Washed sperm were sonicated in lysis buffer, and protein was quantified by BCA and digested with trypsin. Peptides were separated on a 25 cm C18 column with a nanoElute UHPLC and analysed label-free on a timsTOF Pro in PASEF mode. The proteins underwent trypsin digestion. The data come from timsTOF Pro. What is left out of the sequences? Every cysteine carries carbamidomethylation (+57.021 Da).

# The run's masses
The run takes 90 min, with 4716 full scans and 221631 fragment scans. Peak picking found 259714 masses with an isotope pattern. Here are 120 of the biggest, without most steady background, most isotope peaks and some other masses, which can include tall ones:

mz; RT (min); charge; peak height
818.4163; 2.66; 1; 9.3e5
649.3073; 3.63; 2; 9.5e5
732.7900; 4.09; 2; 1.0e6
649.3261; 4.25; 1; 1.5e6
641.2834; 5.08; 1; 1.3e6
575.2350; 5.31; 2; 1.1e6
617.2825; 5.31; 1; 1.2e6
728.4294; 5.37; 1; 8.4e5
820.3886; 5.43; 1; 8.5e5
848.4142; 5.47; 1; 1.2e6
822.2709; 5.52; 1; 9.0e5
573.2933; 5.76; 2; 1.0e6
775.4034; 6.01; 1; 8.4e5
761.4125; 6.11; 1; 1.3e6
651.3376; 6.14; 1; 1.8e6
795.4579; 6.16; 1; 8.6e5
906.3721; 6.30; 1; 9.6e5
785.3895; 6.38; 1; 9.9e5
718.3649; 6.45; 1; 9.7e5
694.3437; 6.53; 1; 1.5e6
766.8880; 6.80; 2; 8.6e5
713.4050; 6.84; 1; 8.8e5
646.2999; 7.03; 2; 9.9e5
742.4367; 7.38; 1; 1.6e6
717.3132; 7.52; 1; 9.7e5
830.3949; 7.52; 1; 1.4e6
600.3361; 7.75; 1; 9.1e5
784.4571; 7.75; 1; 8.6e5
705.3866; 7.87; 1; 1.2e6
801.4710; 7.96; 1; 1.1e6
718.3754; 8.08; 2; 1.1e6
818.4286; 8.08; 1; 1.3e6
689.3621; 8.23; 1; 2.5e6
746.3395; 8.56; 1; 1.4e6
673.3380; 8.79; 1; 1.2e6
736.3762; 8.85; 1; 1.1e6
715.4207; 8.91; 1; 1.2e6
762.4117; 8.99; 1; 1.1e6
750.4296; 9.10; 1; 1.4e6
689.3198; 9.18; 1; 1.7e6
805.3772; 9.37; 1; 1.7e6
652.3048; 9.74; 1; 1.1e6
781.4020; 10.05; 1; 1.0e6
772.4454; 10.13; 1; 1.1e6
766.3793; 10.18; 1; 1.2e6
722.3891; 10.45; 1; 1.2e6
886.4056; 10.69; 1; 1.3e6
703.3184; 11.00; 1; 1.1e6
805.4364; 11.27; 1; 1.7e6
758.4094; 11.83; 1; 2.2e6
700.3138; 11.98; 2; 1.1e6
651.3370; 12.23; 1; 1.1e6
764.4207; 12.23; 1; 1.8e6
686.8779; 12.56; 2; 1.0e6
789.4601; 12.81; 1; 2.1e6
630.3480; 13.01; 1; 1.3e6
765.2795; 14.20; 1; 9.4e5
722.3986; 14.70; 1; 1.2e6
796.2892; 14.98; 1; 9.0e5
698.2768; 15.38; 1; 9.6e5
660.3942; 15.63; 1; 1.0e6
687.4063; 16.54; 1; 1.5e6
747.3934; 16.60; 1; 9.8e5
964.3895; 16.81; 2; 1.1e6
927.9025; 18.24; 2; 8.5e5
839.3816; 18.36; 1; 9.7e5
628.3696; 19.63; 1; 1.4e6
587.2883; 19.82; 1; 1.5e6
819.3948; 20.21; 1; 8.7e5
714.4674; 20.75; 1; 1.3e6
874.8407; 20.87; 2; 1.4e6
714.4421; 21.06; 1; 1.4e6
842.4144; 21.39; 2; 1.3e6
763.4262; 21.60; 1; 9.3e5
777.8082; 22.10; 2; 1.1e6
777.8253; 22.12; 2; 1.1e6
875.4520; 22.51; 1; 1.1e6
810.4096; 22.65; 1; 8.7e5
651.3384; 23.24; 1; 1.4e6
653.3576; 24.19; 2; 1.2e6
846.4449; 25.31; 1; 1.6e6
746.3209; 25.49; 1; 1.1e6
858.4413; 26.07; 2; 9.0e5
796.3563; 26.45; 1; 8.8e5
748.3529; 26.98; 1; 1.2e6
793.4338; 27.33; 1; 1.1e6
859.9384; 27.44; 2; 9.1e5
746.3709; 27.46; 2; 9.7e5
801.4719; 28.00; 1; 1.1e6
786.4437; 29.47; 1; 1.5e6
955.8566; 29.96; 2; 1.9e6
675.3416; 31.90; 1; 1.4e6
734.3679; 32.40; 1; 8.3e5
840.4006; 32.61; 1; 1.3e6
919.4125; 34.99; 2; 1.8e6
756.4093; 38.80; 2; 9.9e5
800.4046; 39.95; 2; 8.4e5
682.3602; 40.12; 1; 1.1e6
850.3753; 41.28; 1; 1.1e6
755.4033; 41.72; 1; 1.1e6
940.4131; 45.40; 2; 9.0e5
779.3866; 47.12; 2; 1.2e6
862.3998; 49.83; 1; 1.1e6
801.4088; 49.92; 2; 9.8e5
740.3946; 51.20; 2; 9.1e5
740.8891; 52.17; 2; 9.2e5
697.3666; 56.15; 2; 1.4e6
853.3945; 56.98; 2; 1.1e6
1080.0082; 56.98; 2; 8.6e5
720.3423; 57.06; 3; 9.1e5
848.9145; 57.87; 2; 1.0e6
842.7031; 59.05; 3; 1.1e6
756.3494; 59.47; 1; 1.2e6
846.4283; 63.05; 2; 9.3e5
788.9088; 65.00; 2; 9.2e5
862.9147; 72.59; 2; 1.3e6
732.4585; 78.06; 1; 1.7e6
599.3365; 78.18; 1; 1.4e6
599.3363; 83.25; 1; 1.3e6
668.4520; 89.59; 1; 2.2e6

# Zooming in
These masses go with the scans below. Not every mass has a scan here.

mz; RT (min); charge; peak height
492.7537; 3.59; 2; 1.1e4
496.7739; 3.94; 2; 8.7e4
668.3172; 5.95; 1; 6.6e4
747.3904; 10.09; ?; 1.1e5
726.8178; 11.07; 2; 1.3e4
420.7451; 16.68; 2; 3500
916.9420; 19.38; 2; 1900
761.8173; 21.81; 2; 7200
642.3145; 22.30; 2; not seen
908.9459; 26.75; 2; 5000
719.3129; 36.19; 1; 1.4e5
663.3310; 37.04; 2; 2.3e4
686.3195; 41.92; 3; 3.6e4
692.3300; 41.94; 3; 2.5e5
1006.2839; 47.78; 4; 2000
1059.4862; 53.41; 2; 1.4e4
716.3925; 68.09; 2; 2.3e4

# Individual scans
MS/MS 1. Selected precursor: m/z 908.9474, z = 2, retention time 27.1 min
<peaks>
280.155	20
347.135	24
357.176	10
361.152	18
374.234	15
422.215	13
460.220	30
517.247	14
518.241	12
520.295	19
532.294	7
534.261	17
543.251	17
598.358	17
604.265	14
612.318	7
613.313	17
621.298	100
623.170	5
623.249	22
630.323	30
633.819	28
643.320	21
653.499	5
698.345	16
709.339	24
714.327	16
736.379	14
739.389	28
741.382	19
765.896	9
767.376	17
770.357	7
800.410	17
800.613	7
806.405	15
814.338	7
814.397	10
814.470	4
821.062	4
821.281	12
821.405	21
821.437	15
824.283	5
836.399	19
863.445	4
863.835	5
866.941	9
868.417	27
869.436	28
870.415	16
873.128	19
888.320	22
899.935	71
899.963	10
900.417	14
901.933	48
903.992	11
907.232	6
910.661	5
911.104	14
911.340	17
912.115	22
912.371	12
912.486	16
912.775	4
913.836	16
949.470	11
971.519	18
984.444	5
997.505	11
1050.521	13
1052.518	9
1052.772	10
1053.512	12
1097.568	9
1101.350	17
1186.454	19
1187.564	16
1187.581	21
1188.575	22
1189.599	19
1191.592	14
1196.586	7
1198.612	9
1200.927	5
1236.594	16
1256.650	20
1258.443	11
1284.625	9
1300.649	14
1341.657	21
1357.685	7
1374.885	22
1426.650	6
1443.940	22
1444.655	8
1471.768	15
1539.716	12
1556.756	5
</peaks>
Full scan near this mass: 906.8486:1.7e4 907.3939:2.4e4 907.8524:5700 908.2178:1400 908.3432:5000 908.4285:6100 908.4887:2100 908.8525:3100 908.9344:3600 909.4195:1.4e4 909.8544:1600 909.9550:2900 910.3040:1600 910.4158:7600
Top hit: SMQLGLHTQTVSCLNK
Est. probability: 99%
Peak identities: 621.298 y(5) | 460.220 b(4) | 630.323 b(6) | 739.389 a(7) | 633.819 b(12)-NH3++ | 868.417 b(8) | 347.135 b(3) | 1188.575 y(10) iso1 | 1187.581 y(10) | 821.405 y(7) | 361.152 int(SCL) | 534.261 y(4) | 767.376 b(7) | 613.313 b(6)-NH3 | 374.234 y(3) | 517.247 b(5) | 604.265 y(5)-NH3 | 1300.649 y(11) | 1050.521 y(9) | 1539.716 b(14)-NH3 | 949.470 y(8) | 899.963 parent-H2O++ | 770.357 b(14)-NH3++ | 612.318 b(6)-H2O | 1196.586 b(11) | 1357.685 y(12) | 1426.650 b(13)-NH3 | 1556.756 b(14)

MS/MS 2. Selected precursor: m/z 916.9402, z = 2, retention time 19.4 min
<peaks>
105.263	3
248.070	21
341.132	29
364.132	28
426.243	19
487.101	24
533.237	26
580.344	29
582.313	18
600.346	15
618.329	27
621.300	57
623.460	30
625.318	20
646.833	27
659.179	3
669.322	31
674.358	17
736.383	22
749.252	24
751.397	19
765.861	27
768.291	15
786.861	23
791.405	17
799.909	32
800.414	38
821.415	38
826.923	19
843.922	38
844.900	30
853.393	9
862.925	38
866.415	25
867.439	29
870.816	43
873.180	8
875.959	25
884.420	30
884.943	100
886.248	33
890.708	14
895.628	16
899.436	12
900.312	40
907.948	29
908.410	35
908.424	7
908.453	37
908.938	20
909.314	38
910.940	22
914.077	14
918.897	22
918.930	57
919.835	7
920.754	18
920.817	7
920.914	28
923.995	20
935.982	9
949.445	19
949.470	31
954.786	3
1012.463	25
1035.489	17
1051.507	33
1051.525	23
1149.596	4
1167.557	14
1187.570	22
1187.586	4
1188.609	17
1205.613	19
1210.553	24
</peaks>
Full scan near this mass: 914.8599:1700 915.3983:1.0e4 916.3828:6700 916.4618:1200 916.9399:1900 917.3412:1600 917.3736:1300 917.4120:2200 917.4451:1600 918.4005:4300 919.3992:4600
Against scan 1, this peptide measures about 15.99 Da heavier. Shared peaks include that scan's y(5), y(7), y(8) and y(10). Moved by the same mass: scan 1's b(5) to 533.237, b(8) to 884.420.
Top hit: SM[Oxidation]QLGLHTQTVSCLNK
Est. probability: 90%
Peak identities: 621.300 y(5) | 800.414 y(14)++ iso1 | 821.415 y(7) | 908.453 parent-NH3++ | 799.909 y(14)++ | 949.470 y(8) | 884.420 b(8) | 907.948 parent-H2O++ | 533.237 b(5) | 866.415 b(8)-H2O | 791.405 y(14)-NH3++ | 1187.586 y(10)

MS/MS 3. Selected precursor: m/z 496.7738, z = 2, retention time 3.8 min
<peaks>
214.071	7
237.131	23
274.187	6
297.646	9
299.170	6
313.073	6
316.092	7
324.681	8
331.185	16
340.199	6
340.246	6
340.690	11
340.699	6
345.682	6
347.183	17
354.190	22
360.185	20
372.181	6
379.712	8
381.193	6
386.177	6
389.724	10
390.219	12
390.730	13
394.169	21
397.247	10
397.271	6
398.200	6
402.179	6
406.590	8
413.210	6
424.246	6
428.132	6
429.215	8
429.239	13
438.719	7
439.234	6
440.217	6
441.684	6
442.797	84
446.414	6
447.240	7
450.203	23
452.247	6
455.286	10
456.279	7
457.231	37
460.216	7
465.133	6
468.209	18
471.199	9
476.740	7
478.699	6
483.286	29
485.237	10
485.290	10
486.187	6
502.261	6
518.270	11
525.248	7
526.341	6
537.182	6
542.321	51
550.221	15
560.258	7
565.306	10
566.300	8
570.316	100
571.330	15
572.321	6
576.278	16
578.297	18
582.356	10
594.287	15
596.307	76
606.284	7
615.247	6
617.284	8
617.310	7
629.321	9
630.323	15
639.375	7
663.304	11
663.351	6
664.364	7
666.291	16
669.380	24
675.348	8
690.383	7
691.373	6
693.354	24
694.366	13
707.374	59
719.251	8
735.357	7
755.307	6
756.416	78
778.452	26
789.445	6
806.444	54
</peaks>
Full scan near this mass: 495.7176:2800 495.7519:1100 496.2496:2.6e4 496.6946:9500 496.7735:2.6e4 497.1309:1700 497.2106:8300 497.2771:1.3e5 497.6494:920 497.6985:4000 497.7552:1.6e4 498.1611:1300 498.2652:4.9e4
Top hit: VHSSGKPIPA
Est. probability: 99%
Peak identities: 756.416 y(8) | 596.307 b(6) | 806.444 b(8) | 778.452 a(8) | 693.354 b(7) | 669.380 y(7) | 237.131 b(2) | 450.203 b(5)-H2O | 360.185 int(SSGK) | 468.209 b(5) | 578.297 b(6)-H2O | 347.183 b(7)++ | 582.356 y(6) | 675.348 b(7)-H2O | 447.240 y(9)++ | 452.247 b(9)++ | 440.217 a(5)

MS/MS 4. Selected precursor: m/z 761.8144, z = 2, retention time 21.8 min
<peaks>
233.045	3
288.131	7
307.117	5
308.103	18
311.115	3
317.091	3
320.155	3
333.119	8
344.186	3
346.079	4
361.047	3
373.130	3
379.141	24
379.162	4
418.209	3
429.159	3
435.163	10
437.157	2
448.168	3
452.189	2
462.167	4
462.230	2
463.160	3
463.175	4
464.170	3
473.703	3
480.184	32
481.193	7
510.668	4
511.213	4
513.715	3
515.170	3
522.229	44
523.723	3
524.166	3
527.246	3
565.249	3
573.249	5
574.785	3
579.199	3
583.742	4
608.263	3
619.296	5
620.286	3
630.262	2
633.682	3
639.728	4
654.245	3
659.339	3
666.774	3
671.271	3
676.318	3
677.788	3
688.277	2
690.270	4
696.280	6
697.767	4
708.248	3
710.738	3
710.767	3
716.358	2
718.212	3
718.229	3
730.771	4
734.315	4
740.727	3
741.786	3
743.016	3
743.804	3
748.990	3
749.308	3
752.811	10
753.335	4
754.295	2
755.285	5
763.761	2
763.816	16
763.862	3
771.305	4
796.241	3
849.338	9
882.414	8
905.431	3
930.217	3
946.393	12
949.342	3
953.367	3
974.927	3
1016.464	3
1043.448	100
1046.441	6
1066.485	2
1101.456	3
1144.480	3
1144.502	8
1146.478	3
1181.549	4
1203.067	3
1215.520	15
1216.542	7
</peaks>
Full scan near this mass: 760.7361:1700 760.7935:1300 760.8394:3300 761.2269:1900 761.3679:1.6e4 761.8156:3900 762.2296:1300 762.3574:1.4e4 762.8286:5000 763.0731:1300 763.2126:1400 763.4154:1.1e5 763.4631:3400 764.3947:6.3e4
Top hit: FCATPPDDGNLCR
Est. probability: 99%
Peak identities: 1043.448 y(9) | 522.229 y(9)++ | 480.184 b(4) | 379.141 b(3) | 308.103 b(2) | 1215.520 y(11) | 946.393 y(8) | 752.811 parent-H2O++ | 849.338 y(7) | 1144.502 y(10) | 333.119 int(CAT) | 619.296 y(5) | 734.315 y(6) | 462.167 b(4)-H2O | 771.305 b(7)-H2O | 473.703 y(8)++ | 513.715 y(9)-NH3++ | 608.263 y(11)++ | 452.189 a(4) | 688.277 y(12)++

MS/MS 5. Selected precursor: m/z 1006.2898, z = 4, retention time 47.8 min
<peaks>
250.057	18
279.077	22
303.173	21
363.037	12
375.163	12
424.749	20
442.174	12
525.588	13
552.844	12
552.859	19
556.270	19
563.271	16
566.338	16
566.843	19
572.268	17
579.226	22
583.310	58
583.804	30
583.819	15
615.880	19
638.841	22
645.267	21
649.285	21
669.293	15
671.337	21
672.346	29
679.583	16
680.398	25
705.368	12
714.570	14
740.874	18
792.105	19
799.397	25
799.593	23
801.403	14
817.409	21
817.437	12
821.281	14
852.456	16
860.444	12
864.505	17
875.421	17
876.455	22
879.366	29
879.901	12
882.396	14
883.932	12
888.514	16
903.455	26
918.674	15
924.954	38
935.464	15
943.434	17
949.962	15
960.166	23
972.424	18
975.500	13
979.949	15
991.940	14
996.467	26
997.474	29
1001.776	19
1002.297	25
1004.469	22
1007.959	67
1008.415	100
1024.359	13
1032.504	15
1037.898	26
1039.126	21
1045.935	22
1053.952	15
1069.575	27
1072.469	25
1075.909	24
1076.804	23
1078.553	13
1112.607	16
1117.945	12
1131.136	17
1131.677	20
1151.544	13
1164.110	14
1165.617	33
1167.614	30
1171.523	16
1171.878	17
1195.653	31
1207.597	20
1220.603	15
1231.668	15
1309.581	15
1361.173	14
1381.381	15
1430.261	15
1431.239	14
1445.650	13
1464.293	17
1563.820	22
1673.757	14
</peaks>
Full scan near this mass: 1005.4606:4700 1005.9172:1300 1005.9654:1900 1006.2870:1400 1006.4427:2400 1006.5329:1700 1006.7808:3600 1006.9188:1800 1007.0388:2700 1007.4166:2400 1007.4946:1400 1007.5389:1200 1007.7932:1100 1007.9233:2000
Top hit: ALVKPGAVQPGLVQPGVDQHGLVQPGADQPGLVQPGVDQR
Est. probability: 60%
Other possibilities: something else 40%
Peak identities: 583.310 y(11)++ | 1165.617 y(11) | 799.397 y(7) | 638.841 y(12)-NH3++ | 303.173 y(2) | 671.337 y(6) | 817.409 y(16)++ | 1131.677 b(12) | 1001.776 parent-H2O++++ | 615.880 b(13)++ | 566.843 b(12)++ iso1 | 556.270 y(5)-H2O | 1131.136 b(23)++ | 864.505 b(9) | 566.338 b(12)++ | 1117.945 b(34)+++

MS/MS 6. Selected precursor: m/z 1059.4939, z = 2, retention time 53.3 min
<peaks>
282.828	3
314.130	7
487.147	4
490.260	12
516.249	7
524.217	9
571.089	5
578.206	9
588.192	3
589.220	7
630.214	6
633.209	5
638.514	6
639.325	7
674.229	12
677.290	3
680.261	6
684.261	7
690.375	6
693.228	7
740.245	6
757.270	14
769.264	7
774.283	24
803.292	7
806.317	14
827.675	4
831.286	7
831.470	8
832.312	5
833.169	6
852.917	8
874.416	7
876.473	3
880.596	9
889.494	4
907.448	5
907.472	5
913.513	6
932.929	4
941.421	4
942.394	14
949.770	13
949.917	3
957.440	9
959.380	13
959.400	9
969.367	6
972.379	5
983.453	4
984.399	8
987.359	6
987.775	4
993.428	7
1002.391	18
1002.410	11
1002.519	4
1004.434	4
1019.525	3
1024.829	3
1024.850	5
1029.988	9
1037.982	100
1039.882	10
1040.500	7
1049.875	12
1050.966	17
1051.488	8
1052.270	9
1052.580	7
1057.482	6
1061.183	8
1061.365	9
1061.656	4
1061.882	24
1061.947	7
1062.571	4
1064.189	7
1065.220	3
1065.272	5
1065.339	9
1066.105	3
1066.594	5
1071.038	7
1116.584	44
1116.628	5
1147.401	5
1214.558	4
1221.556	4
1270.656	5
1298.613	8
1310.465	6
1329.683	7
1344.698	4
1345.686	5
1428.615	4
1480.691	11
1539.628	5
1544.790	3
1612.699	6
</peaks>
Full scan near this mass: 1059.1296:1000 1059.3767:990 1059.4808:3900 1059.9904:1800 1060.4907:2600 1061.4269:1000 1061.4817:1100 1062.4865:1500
Top hit: GPTDCGWGK[Carbamyl]PISESLESVR
Est. probability: 40%
Other possibilities: something else 60%
Peak identities: 1116.584 y(10) | 774.283 b(7) | 490.260 y(4) | 1002.410 b(9) | 984.399 b(9)-H2O | 874.416 y(15)++ | 690.375 y(6) | 1270.656 y(11)-NH3 | 1344.698 y(12) | 1428.615 b(13) | 1019.525 y(9)

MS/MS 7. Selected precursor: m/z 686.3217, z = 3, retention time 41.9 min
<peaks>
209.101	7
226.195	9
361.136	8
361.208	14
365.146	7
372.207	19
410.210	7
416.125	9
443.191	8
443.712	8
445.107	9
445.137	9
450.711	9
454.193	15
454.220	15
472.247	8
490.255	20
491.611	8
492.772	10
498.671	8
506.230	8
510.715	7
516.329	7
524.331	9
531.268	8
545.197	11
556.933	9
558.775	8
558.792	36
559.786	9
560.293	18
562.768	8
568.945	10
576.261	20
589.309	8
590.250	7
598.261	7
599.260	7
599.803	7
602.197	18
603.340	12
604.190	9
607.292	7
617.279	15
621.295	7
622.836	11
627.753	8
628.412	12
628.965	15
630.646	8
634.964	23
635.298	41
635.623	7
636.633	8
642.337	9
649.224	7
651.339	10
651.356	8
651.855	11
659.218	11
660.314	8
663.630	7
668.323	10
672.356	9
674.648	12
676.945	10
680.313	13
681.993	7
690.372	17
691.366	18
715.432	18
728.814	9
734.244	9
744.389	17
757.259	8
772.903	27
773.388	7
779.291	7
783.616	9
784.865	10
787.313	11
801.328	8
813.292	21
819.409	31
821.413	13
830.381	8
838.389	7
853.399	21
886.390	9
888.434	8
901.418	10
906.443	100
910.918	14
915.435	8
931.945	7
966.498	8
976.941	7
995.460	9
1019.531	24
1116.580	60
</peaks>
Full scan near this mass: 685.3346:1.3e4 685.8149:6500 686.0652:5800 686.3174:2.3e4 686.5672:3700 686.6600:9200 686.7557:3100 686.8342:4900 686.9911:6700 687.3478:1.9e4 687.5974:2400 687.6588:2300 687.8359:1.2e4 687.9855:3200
Top hit: GPTD[Dehydrated]CGWGKPISESLESVR
Est. probability: 70%
Other possibilities: GPT[Dehydrated]DCGWGKPISESLESVR 20%
The peaks do not settle the modification site.
Peak identities, assuming the first: 906.443 y(8) | 1116.580 y(10) | 635.298 y(17)+++ iso1 | 558.792 y(10)++ | 819.409 y(7) | 772.903 y(14)++ | 1019.531 y(9) | 634.964 y(17)+++ | 813.292 b(8) | 576.261 b(11)++ | 490.255 y(4) | 690.372 y(6) | 744.389 y(13)++ | 680.313 parent-H2O+++ | 603.340 y(5) | 622.836 y(11)++ | 651.855 y(12)++ iso1 | 901.418 y(16)++ | 672.356 y(6)-H2O | 642.337 y(12)-H2O++ | 472.247 y(4)-H2O | 888.434 y(8)-H2O | 651.356 y(12)++ | 410.210 y(7)++ | 510.715 b(10)-H2O++

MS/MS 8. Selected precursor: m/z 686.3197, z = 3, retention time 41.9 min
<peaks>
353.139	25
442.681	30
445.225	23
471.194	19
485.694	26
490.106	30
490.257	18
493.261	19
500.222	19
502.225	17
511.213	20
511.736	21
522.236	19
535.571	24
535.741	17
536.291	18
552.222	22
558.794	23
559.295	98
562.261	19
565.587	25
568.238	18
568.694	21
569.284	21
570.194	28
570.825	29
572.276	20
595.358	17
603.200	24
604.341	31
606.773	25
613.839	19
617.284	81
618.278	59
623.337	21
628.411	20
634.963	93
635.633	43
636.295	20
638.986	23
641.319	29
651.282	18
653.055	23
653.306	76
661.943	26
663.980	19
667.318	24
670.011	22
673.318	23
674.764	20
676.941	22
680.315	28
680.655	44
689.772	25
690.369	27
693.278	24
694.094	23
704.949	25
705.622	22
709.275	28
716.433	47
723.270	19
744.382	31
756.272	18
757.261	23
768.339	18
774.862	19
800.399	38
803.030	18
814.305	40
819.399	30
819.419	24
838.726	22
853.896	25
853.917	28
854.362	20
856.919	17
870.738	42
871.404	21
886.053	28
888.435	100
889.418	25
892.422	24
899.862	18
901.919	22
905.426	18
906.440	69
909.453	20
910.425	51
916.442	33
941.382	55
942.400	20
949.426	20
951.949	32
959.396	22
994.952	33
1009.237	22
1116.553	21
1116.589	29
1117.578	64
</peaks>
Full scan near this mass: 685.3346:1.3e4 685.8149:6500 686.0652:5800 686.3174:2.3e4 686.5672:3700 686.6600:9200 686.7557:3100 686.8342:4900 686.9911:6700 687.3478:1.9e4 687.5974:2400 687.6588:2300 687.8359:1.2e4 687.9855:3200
Top hit: GPT[Dehydrated]DCGWGKPISESLESVR
Est. probability: 85%
Other possibilities: something else 15%
Peak identities: 888.435 y(8)-H2O | 634.963 y(17)+++ | 906.440 y(8) | 941.382 b(9) | 910.425 y(16)++ | 680.655 parent-NH3+++ | 951.949 y(17)++ | 744.382 y(13)++ | 1116.589 y(10) | 570.194 b(6) | 680.315 parent-H2O+++ | 690.369 y(6) | 353.139 b(4) | 889.418 y(8)-NH3 | 667.318 y(18)+++ | 819.419 y(7) | 558.794 y(10)++ | 901.919 y(16)-NH3++ | 511.213 b(10)-NH3++ | 613.839 y(11)-H2O++ | 471.194 b(9)++ | 490.257 y(4) | 756.272 b(7)

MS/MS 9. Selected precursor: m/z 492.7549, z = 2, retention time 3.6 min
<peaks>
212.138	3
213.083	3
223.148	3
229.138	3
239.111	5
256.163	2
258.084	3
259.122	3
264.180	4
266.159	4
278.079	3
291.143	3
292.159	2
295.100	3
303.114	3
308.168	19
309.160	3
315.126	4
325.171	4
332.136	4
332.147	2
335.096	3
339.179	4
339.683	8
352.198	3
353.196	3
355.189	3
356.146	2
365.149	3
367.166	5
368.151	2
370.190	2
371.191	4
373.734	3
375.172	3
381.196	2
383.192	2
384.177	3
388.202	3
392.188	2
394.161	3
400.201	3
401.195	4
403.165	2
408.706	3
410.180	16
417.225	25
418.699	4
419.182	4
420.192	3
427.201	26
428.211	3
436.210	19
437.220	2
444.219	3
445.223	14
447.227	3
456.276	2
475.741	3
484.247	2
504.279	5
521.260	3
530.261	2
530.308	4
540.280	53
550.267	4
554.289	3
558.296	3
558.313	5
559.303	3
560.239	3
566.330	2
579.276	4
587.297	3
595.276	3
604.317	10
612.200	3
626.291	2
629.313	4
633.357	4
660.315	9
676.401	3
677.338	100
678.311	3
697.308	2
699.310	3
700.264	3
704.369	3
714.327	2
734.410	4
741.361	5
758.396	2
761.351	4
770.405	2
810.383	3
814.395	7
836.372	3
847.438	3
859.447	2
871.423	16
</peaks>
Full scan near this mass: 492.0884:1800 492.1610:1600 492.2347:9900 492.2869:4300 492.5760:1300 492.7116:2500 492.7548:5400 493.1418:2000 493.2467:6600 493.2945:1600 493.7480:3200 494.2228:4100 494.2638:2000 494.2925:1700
Top hit: IGHHIHDR
Est. probability: 98%
Peak identities: 677.338 y(5) | 540.280 y(4) | 427.201 y(3) | 308.168 b(3) | 436.210 y(7)++ | 871.423 y(7) | 410.180 y(3)-NH3 | 445.223 b(4) | 660.315 y(5)-NH3 | 814.395 y(6) | 558.313 b(5) | 339.179 y(5)++ | 810.383 b(7) | 388.202 int(HHI) | 484.247 parent-NH3++

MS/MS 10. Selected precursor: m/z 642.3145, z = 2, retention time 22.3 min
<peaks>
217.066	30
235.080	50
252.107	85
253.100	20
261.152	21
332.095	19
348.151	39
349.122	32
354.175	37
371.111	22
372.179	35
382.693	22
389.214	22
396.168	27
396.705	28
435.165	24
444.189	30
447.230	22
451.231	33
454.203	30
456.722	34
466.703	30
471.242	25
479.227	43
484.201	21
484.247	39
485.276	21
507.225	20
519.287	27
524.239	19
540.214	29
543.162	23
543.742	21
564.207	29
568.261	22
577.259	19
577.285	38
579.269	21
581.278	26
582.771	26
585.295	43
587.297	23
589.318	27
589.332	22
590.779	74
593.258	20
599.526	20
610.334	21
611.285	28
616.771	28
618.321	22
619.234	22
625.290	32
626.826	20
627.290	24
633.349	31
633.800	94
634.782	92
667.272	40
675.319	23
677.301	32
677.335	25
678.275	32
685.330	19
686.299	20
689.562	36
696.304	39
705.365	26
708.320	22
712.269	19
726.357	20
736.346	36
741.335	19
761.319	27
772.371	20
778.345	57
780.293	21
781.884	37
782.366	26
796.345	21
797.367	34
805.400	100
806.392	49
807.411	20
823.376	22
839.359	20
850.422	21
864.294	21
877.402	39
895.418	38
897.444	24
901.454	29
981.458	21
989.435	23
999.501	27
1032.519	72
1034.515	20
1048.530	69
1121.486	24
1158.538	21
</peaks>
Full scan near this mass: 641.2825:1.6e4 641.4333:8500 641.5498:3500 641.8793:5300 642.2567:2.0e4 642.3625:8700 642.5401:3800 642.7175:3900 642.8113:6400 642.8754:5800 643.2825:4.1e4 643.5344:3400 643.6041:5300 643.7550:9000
Top hit: NHNLTDTVQNK
Est. probability: 99%
Peak identities: 805.400 y(7) | 633.800 parent-NH3++ | 252.107 b(2) | 1032.519 y(9) | 778.345 b(7)-H2O | 235.080 b(2)-NH3 | 585.295 y(10)++ | 479.227 b(4) | 348.151 b(6)++ | 877.402 b(8)-H2O | 895.418 b(8) | 372.179 y(3)-NH3 | 451.231 y(8)-NH3++ | 349.122 b(3)-NH3 | 678.275 b(6)-NH3 | 677.301 b(6)-H2O | 901.454 y(8)-NH3 | 589.332 y(5) | 389.214 y(3) | 261.152 y(2) | 796.345 b(7)

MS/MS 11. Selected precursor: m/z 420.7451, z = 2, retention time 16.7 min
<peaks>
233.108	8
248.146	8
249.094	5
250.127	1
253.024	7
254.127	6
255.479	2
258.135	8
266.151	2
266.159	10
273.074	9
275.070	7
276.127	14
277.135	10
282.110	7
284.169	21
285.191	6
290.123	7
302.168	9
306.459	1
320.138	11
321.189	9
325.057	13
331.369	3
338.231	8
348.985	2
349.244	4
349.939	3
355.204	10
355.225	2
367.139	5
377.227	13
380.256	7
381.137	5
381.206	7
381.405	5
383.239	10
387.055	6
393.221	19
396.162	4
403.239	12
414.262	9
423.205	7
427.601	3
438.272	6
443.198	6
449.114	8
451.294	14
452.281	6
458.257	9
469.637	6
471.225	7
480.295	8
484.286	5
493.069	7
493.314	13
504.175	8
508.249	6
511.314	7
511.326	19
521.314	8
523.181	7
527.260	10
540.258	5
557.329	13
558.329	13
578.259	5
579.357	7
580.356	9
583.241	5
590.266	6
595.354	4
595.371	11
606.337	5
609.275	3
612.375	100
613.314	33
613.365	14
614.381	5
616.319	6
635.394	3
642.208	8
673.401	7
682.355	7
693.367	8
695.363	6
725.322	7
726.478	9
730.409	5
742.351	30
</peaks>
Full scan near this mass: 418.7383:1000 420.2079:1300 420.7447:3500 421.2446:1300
Top hit: DLTKVHK
Est. probability: 90%
Peak identities: 612.375 y(5) | 284.169 y(2) | 511.326 y(4) | 557.329 b(5) | 383.239 y(3) | 266.159 y(2)-H2O | 302.168 a(3) | 458.257 b(4) | 595.354 y(5)-NH3

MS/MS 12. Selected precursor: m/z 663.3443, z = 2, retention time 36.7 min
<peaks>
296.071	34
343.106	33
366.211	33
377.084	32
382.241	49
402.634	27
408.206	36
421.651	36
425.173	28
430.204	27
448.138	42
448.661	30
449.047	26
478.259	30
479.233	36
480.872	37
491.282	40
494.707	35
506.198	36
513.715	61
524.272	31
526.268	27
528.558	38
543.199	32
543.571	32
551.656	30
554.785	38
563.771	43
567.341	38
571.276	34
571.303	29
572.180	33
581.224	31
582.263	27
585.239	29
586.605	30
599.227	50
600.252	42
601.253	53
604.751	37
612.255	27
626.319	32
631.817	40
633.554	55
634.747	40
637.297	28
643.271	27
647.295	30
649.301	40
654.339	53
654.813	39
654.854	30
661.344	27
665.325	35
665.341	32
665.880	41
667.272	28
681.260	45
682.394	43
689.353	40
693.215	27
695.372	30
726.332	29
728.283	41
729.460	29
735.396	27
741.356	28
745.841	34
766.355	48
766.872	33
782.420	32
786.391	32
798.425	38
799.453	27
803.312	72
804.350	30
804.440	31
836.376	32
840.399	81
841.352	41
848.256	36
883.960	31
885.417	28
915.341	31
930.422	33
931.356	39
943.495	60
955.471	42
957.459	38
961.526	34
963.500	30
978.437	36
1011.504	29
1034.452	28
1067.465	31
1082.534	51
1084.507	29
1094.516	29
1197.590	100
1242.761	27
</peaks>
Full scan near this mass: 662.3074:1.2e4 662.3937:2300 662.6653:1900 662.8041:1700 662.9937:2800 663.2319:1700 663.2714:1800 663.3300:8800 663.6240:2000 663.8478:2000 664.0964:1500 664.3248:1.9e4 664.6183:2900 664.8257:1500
Top hit: KLEAPDADELPK
Est. probability: 55%
Other possibilities: something else 45%
Peak identities: 1197.590 y(11) | 840.399 b(8) | 654.339 b(6) | 1082.534 b(10) | 955.471 y(9) | 1067.465 y(10)-NH3 | 1084.507 y(10)

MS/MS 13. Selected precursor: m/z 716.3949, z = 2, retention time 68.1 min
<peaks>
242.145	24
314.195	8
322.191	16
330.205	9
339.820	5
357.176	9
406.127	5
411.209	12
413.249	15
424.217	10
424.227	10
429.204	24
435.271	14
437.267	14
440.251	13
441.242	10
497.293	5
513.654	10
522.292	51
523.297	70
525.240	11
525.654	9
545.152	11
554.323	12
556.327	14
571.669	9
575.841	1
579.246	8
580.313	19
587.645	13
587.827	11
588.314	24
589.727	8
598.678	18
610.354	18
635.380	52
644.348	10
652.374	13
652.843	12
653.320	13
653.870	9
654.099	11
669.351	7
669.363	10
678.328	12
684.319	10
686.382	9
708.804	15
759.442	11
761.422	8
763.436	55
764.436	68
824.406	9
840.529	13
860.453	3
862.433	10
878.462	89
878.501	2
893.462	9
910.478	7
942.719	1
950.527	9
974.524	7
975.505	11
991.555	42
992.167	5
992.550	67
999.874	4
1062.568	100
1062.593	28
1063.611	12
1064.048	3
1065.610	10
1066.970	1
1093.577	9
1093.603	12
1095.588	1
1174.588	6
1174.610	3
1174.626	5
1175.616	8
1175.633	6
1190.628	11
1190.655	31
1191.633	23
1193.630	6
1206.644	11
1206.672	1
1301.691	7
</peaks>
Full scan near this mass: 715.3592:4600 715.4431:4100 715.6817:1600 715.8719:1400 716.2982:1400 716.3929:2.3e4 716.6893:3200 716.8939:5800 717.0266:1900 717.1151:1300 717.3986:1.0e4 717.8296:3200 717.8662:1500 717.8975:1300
Top hit: GALQAIDQLSLFR
Est. probability: 99%
Peak identities: 878.462 y(7) | 523.297 y(9)-NH3++ | 763.436 y(6) | 635.380 y(5) | 522.292 y(4) | 991.555 y(8) | 1190.655 y(10) | 1062.593 y(9) | 242.145 b(3) | 322.191 y(2) | 413.249 a(5) | 435.271 y(3) | 652.374 y(11)++ | 554.323 b(6) | 424.217 b(5)-NH3 | 441.242 b(5) | 893.462 b(9)-NH3 | 1093.577 b(11)-NH3 | 357.176 int(IDQ) | 910.478 b(9) | 669.351 b(7) | 974.524 y(8)-NH3 | 860.453 y(7)-H2O

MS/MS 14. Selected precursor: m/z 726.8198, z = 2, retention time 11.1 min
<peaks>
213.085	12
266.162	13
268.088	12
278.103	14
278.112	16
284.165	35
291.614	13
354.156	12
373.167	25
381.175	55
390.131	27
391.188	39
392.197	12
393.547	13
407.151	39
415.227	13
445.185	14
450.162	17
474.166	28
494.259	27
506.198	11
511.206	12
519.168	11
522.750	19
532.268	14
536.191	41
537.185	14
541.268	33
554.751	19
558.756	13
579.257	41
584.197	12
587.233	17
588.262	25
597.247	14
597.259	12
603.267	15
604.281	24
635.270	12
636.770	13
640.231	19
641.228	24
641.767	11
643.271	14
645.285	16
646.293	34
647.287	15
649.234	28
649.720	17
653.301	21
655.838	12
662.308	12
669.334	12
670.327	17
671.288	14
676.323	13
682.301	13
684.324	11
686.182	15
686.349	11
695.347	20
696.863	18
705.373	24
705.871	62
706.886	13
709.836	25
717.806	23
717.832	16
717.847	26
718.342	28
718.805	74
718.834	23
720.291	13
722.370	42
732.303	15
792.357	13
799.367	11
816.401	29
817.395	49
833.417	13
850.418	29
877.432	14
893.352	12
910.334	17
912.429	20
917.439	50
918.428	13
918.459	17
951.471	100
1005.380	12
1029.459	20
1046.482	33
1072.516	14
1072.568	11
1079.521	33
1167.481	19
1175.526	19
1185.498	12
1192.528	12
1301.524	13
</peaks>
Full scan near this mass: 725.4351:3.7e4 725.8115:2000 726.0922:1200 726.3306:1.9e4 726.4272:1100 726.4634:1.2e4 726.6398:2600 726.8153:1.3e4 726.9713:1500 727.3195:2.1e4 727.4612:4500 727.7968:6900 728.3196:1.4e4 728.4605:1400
Top hit: YNEETFQQEHK
Est. probability: 99%
Peak identities: 917.439 y(7) | 536.191 b(4) | 579.257 y(9)-H2O++ | 407.151 b(3) | 284.165 y(2) | 541.268 y(4) | 1046.482 y(8) | 816.401 y(6) | 390.131 b(3)-NH3 | 588.262 y(9)++ | 717.806 parent-H2O++ | 1029.459 y(8)-NH3 | 1175.526 y(9) | 645.285 y(10)++ | 278.112 b(2) | 636.770 y(10)-NH3++ | 669.334 y(5) | 799.367 y(6)-NH3 | 519.168 b(4)-NH3

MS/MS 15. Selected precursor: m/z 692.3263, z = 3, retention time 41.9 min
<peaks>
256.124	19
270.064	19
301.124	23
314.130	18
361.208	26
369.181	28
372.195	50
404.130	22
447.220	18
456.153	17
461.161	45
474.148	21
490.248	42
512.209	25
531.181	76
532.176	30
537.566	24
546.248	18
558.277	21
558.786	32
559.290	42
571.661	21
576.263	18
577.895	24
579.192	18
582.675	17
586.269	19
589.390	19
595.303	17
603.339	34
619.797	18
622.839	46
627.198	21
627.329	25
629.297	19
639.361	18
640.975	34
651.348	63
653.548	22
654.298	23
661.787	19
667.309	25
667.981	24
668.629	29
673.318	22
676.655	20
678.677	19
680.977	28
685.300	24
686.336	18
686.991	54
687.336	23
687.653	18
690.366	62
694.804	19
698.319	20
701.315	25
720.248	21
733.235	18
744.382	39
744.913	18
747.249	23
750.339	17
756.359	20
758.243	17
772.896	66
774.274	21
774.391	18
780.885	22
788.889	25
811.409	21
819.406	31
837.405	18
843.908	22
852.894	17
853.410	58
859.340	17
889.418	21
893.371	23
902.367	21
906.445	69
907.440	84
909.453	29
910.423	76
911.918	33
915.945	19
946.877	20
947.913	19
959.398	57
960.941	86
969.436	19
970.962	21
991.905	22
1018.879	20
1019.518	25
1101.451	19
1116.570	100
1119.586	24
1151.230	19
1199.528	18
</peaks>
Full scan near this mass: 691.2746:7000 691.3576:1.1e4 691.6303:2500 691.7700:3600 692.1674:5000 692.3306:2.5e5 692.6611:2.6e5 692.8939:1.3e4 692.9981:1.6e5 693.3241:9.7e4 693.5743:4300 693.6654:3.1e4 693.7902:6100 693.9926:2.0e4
Against scan 8, this peptide measures about 18.02 Da heavier. The peaks in common include that scan's y(4), y(6), y(7), y(8), y(10), y(10)++, y(13)++ and y(16)++. Shifted by that mass, divided by the ion's charge: that scan's b(7) to 774.274, b(9) to 959.398, y(17)++ to 960.941, y(18)+++ to 673.318.
Top hit: GPTDCGWGKPISESLESVR
Est. probability: 99%
Peak identities: 1116.570 y(10) | 960.941 y(17)++ | 910.423 y(16)++ | 531.181 b(5) | 906.445 y(8) | 772.896 y(14)++ | 651.348 y(12)++ | 690.366 y(6) | 959.398 b(9) | 372.195 int(WGK) | 622.839 y(11)++ | 559.290 y(10)++ iso1 | 490.248 y(4) | 744.382 y(13)++ | 603.339 y(5) | 558.786 y(10)++ | 819.406 y(7) | 361.208 y(3) | 1019.518 y(9) | 627.329 int(PISESL) | 301.124 int(GWG) | 673.318 y(18)+++ | 843.908 y(15)-H2O++ | 404.130 int(CGW) | 774.274 b(7) | 889.418 y(8)-NH3 | 256.124 b(3) | 314.130 int(PTD) | 576.263 b(11)-H2O++ | 852.894 y(15)++

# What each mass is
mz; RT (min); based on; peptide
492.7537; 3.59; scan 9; IGHHIHDR
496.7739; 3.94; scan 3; VHSSGKPIPA
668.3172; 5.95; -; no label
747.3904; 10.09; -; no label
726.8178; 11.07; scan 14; YNEETFQQEHK
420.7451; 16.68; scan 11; DLTKVHK
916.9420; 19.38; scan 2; SM[Oxidation]QLGLHTQTVSCLNK
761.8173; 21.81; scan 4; FCATPPDDGNLCR
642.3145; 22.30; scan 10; NHNLTDTVQNK
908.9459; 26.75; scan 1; SMQLGLHTQTVSCLNK
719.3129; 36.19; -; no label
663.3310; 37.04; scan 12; KLEAPDADELPK (uncertain)
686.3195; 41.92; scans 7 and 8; GPT[Dehydrated]DCGWGKPISESLESVR
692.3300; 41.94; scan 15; GPTDCGWGKPISESLESVR
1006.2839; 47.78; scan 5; ALVKPGAVQPGLVQPGVDQHGLVQPGADQPGLVQPGVDQR (uncertain)
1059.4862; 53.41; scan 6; GPTDCGWGK[Carbamyl]PISESLESVR (only a guess)
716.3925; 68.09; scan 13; GALQAIDQLSLFR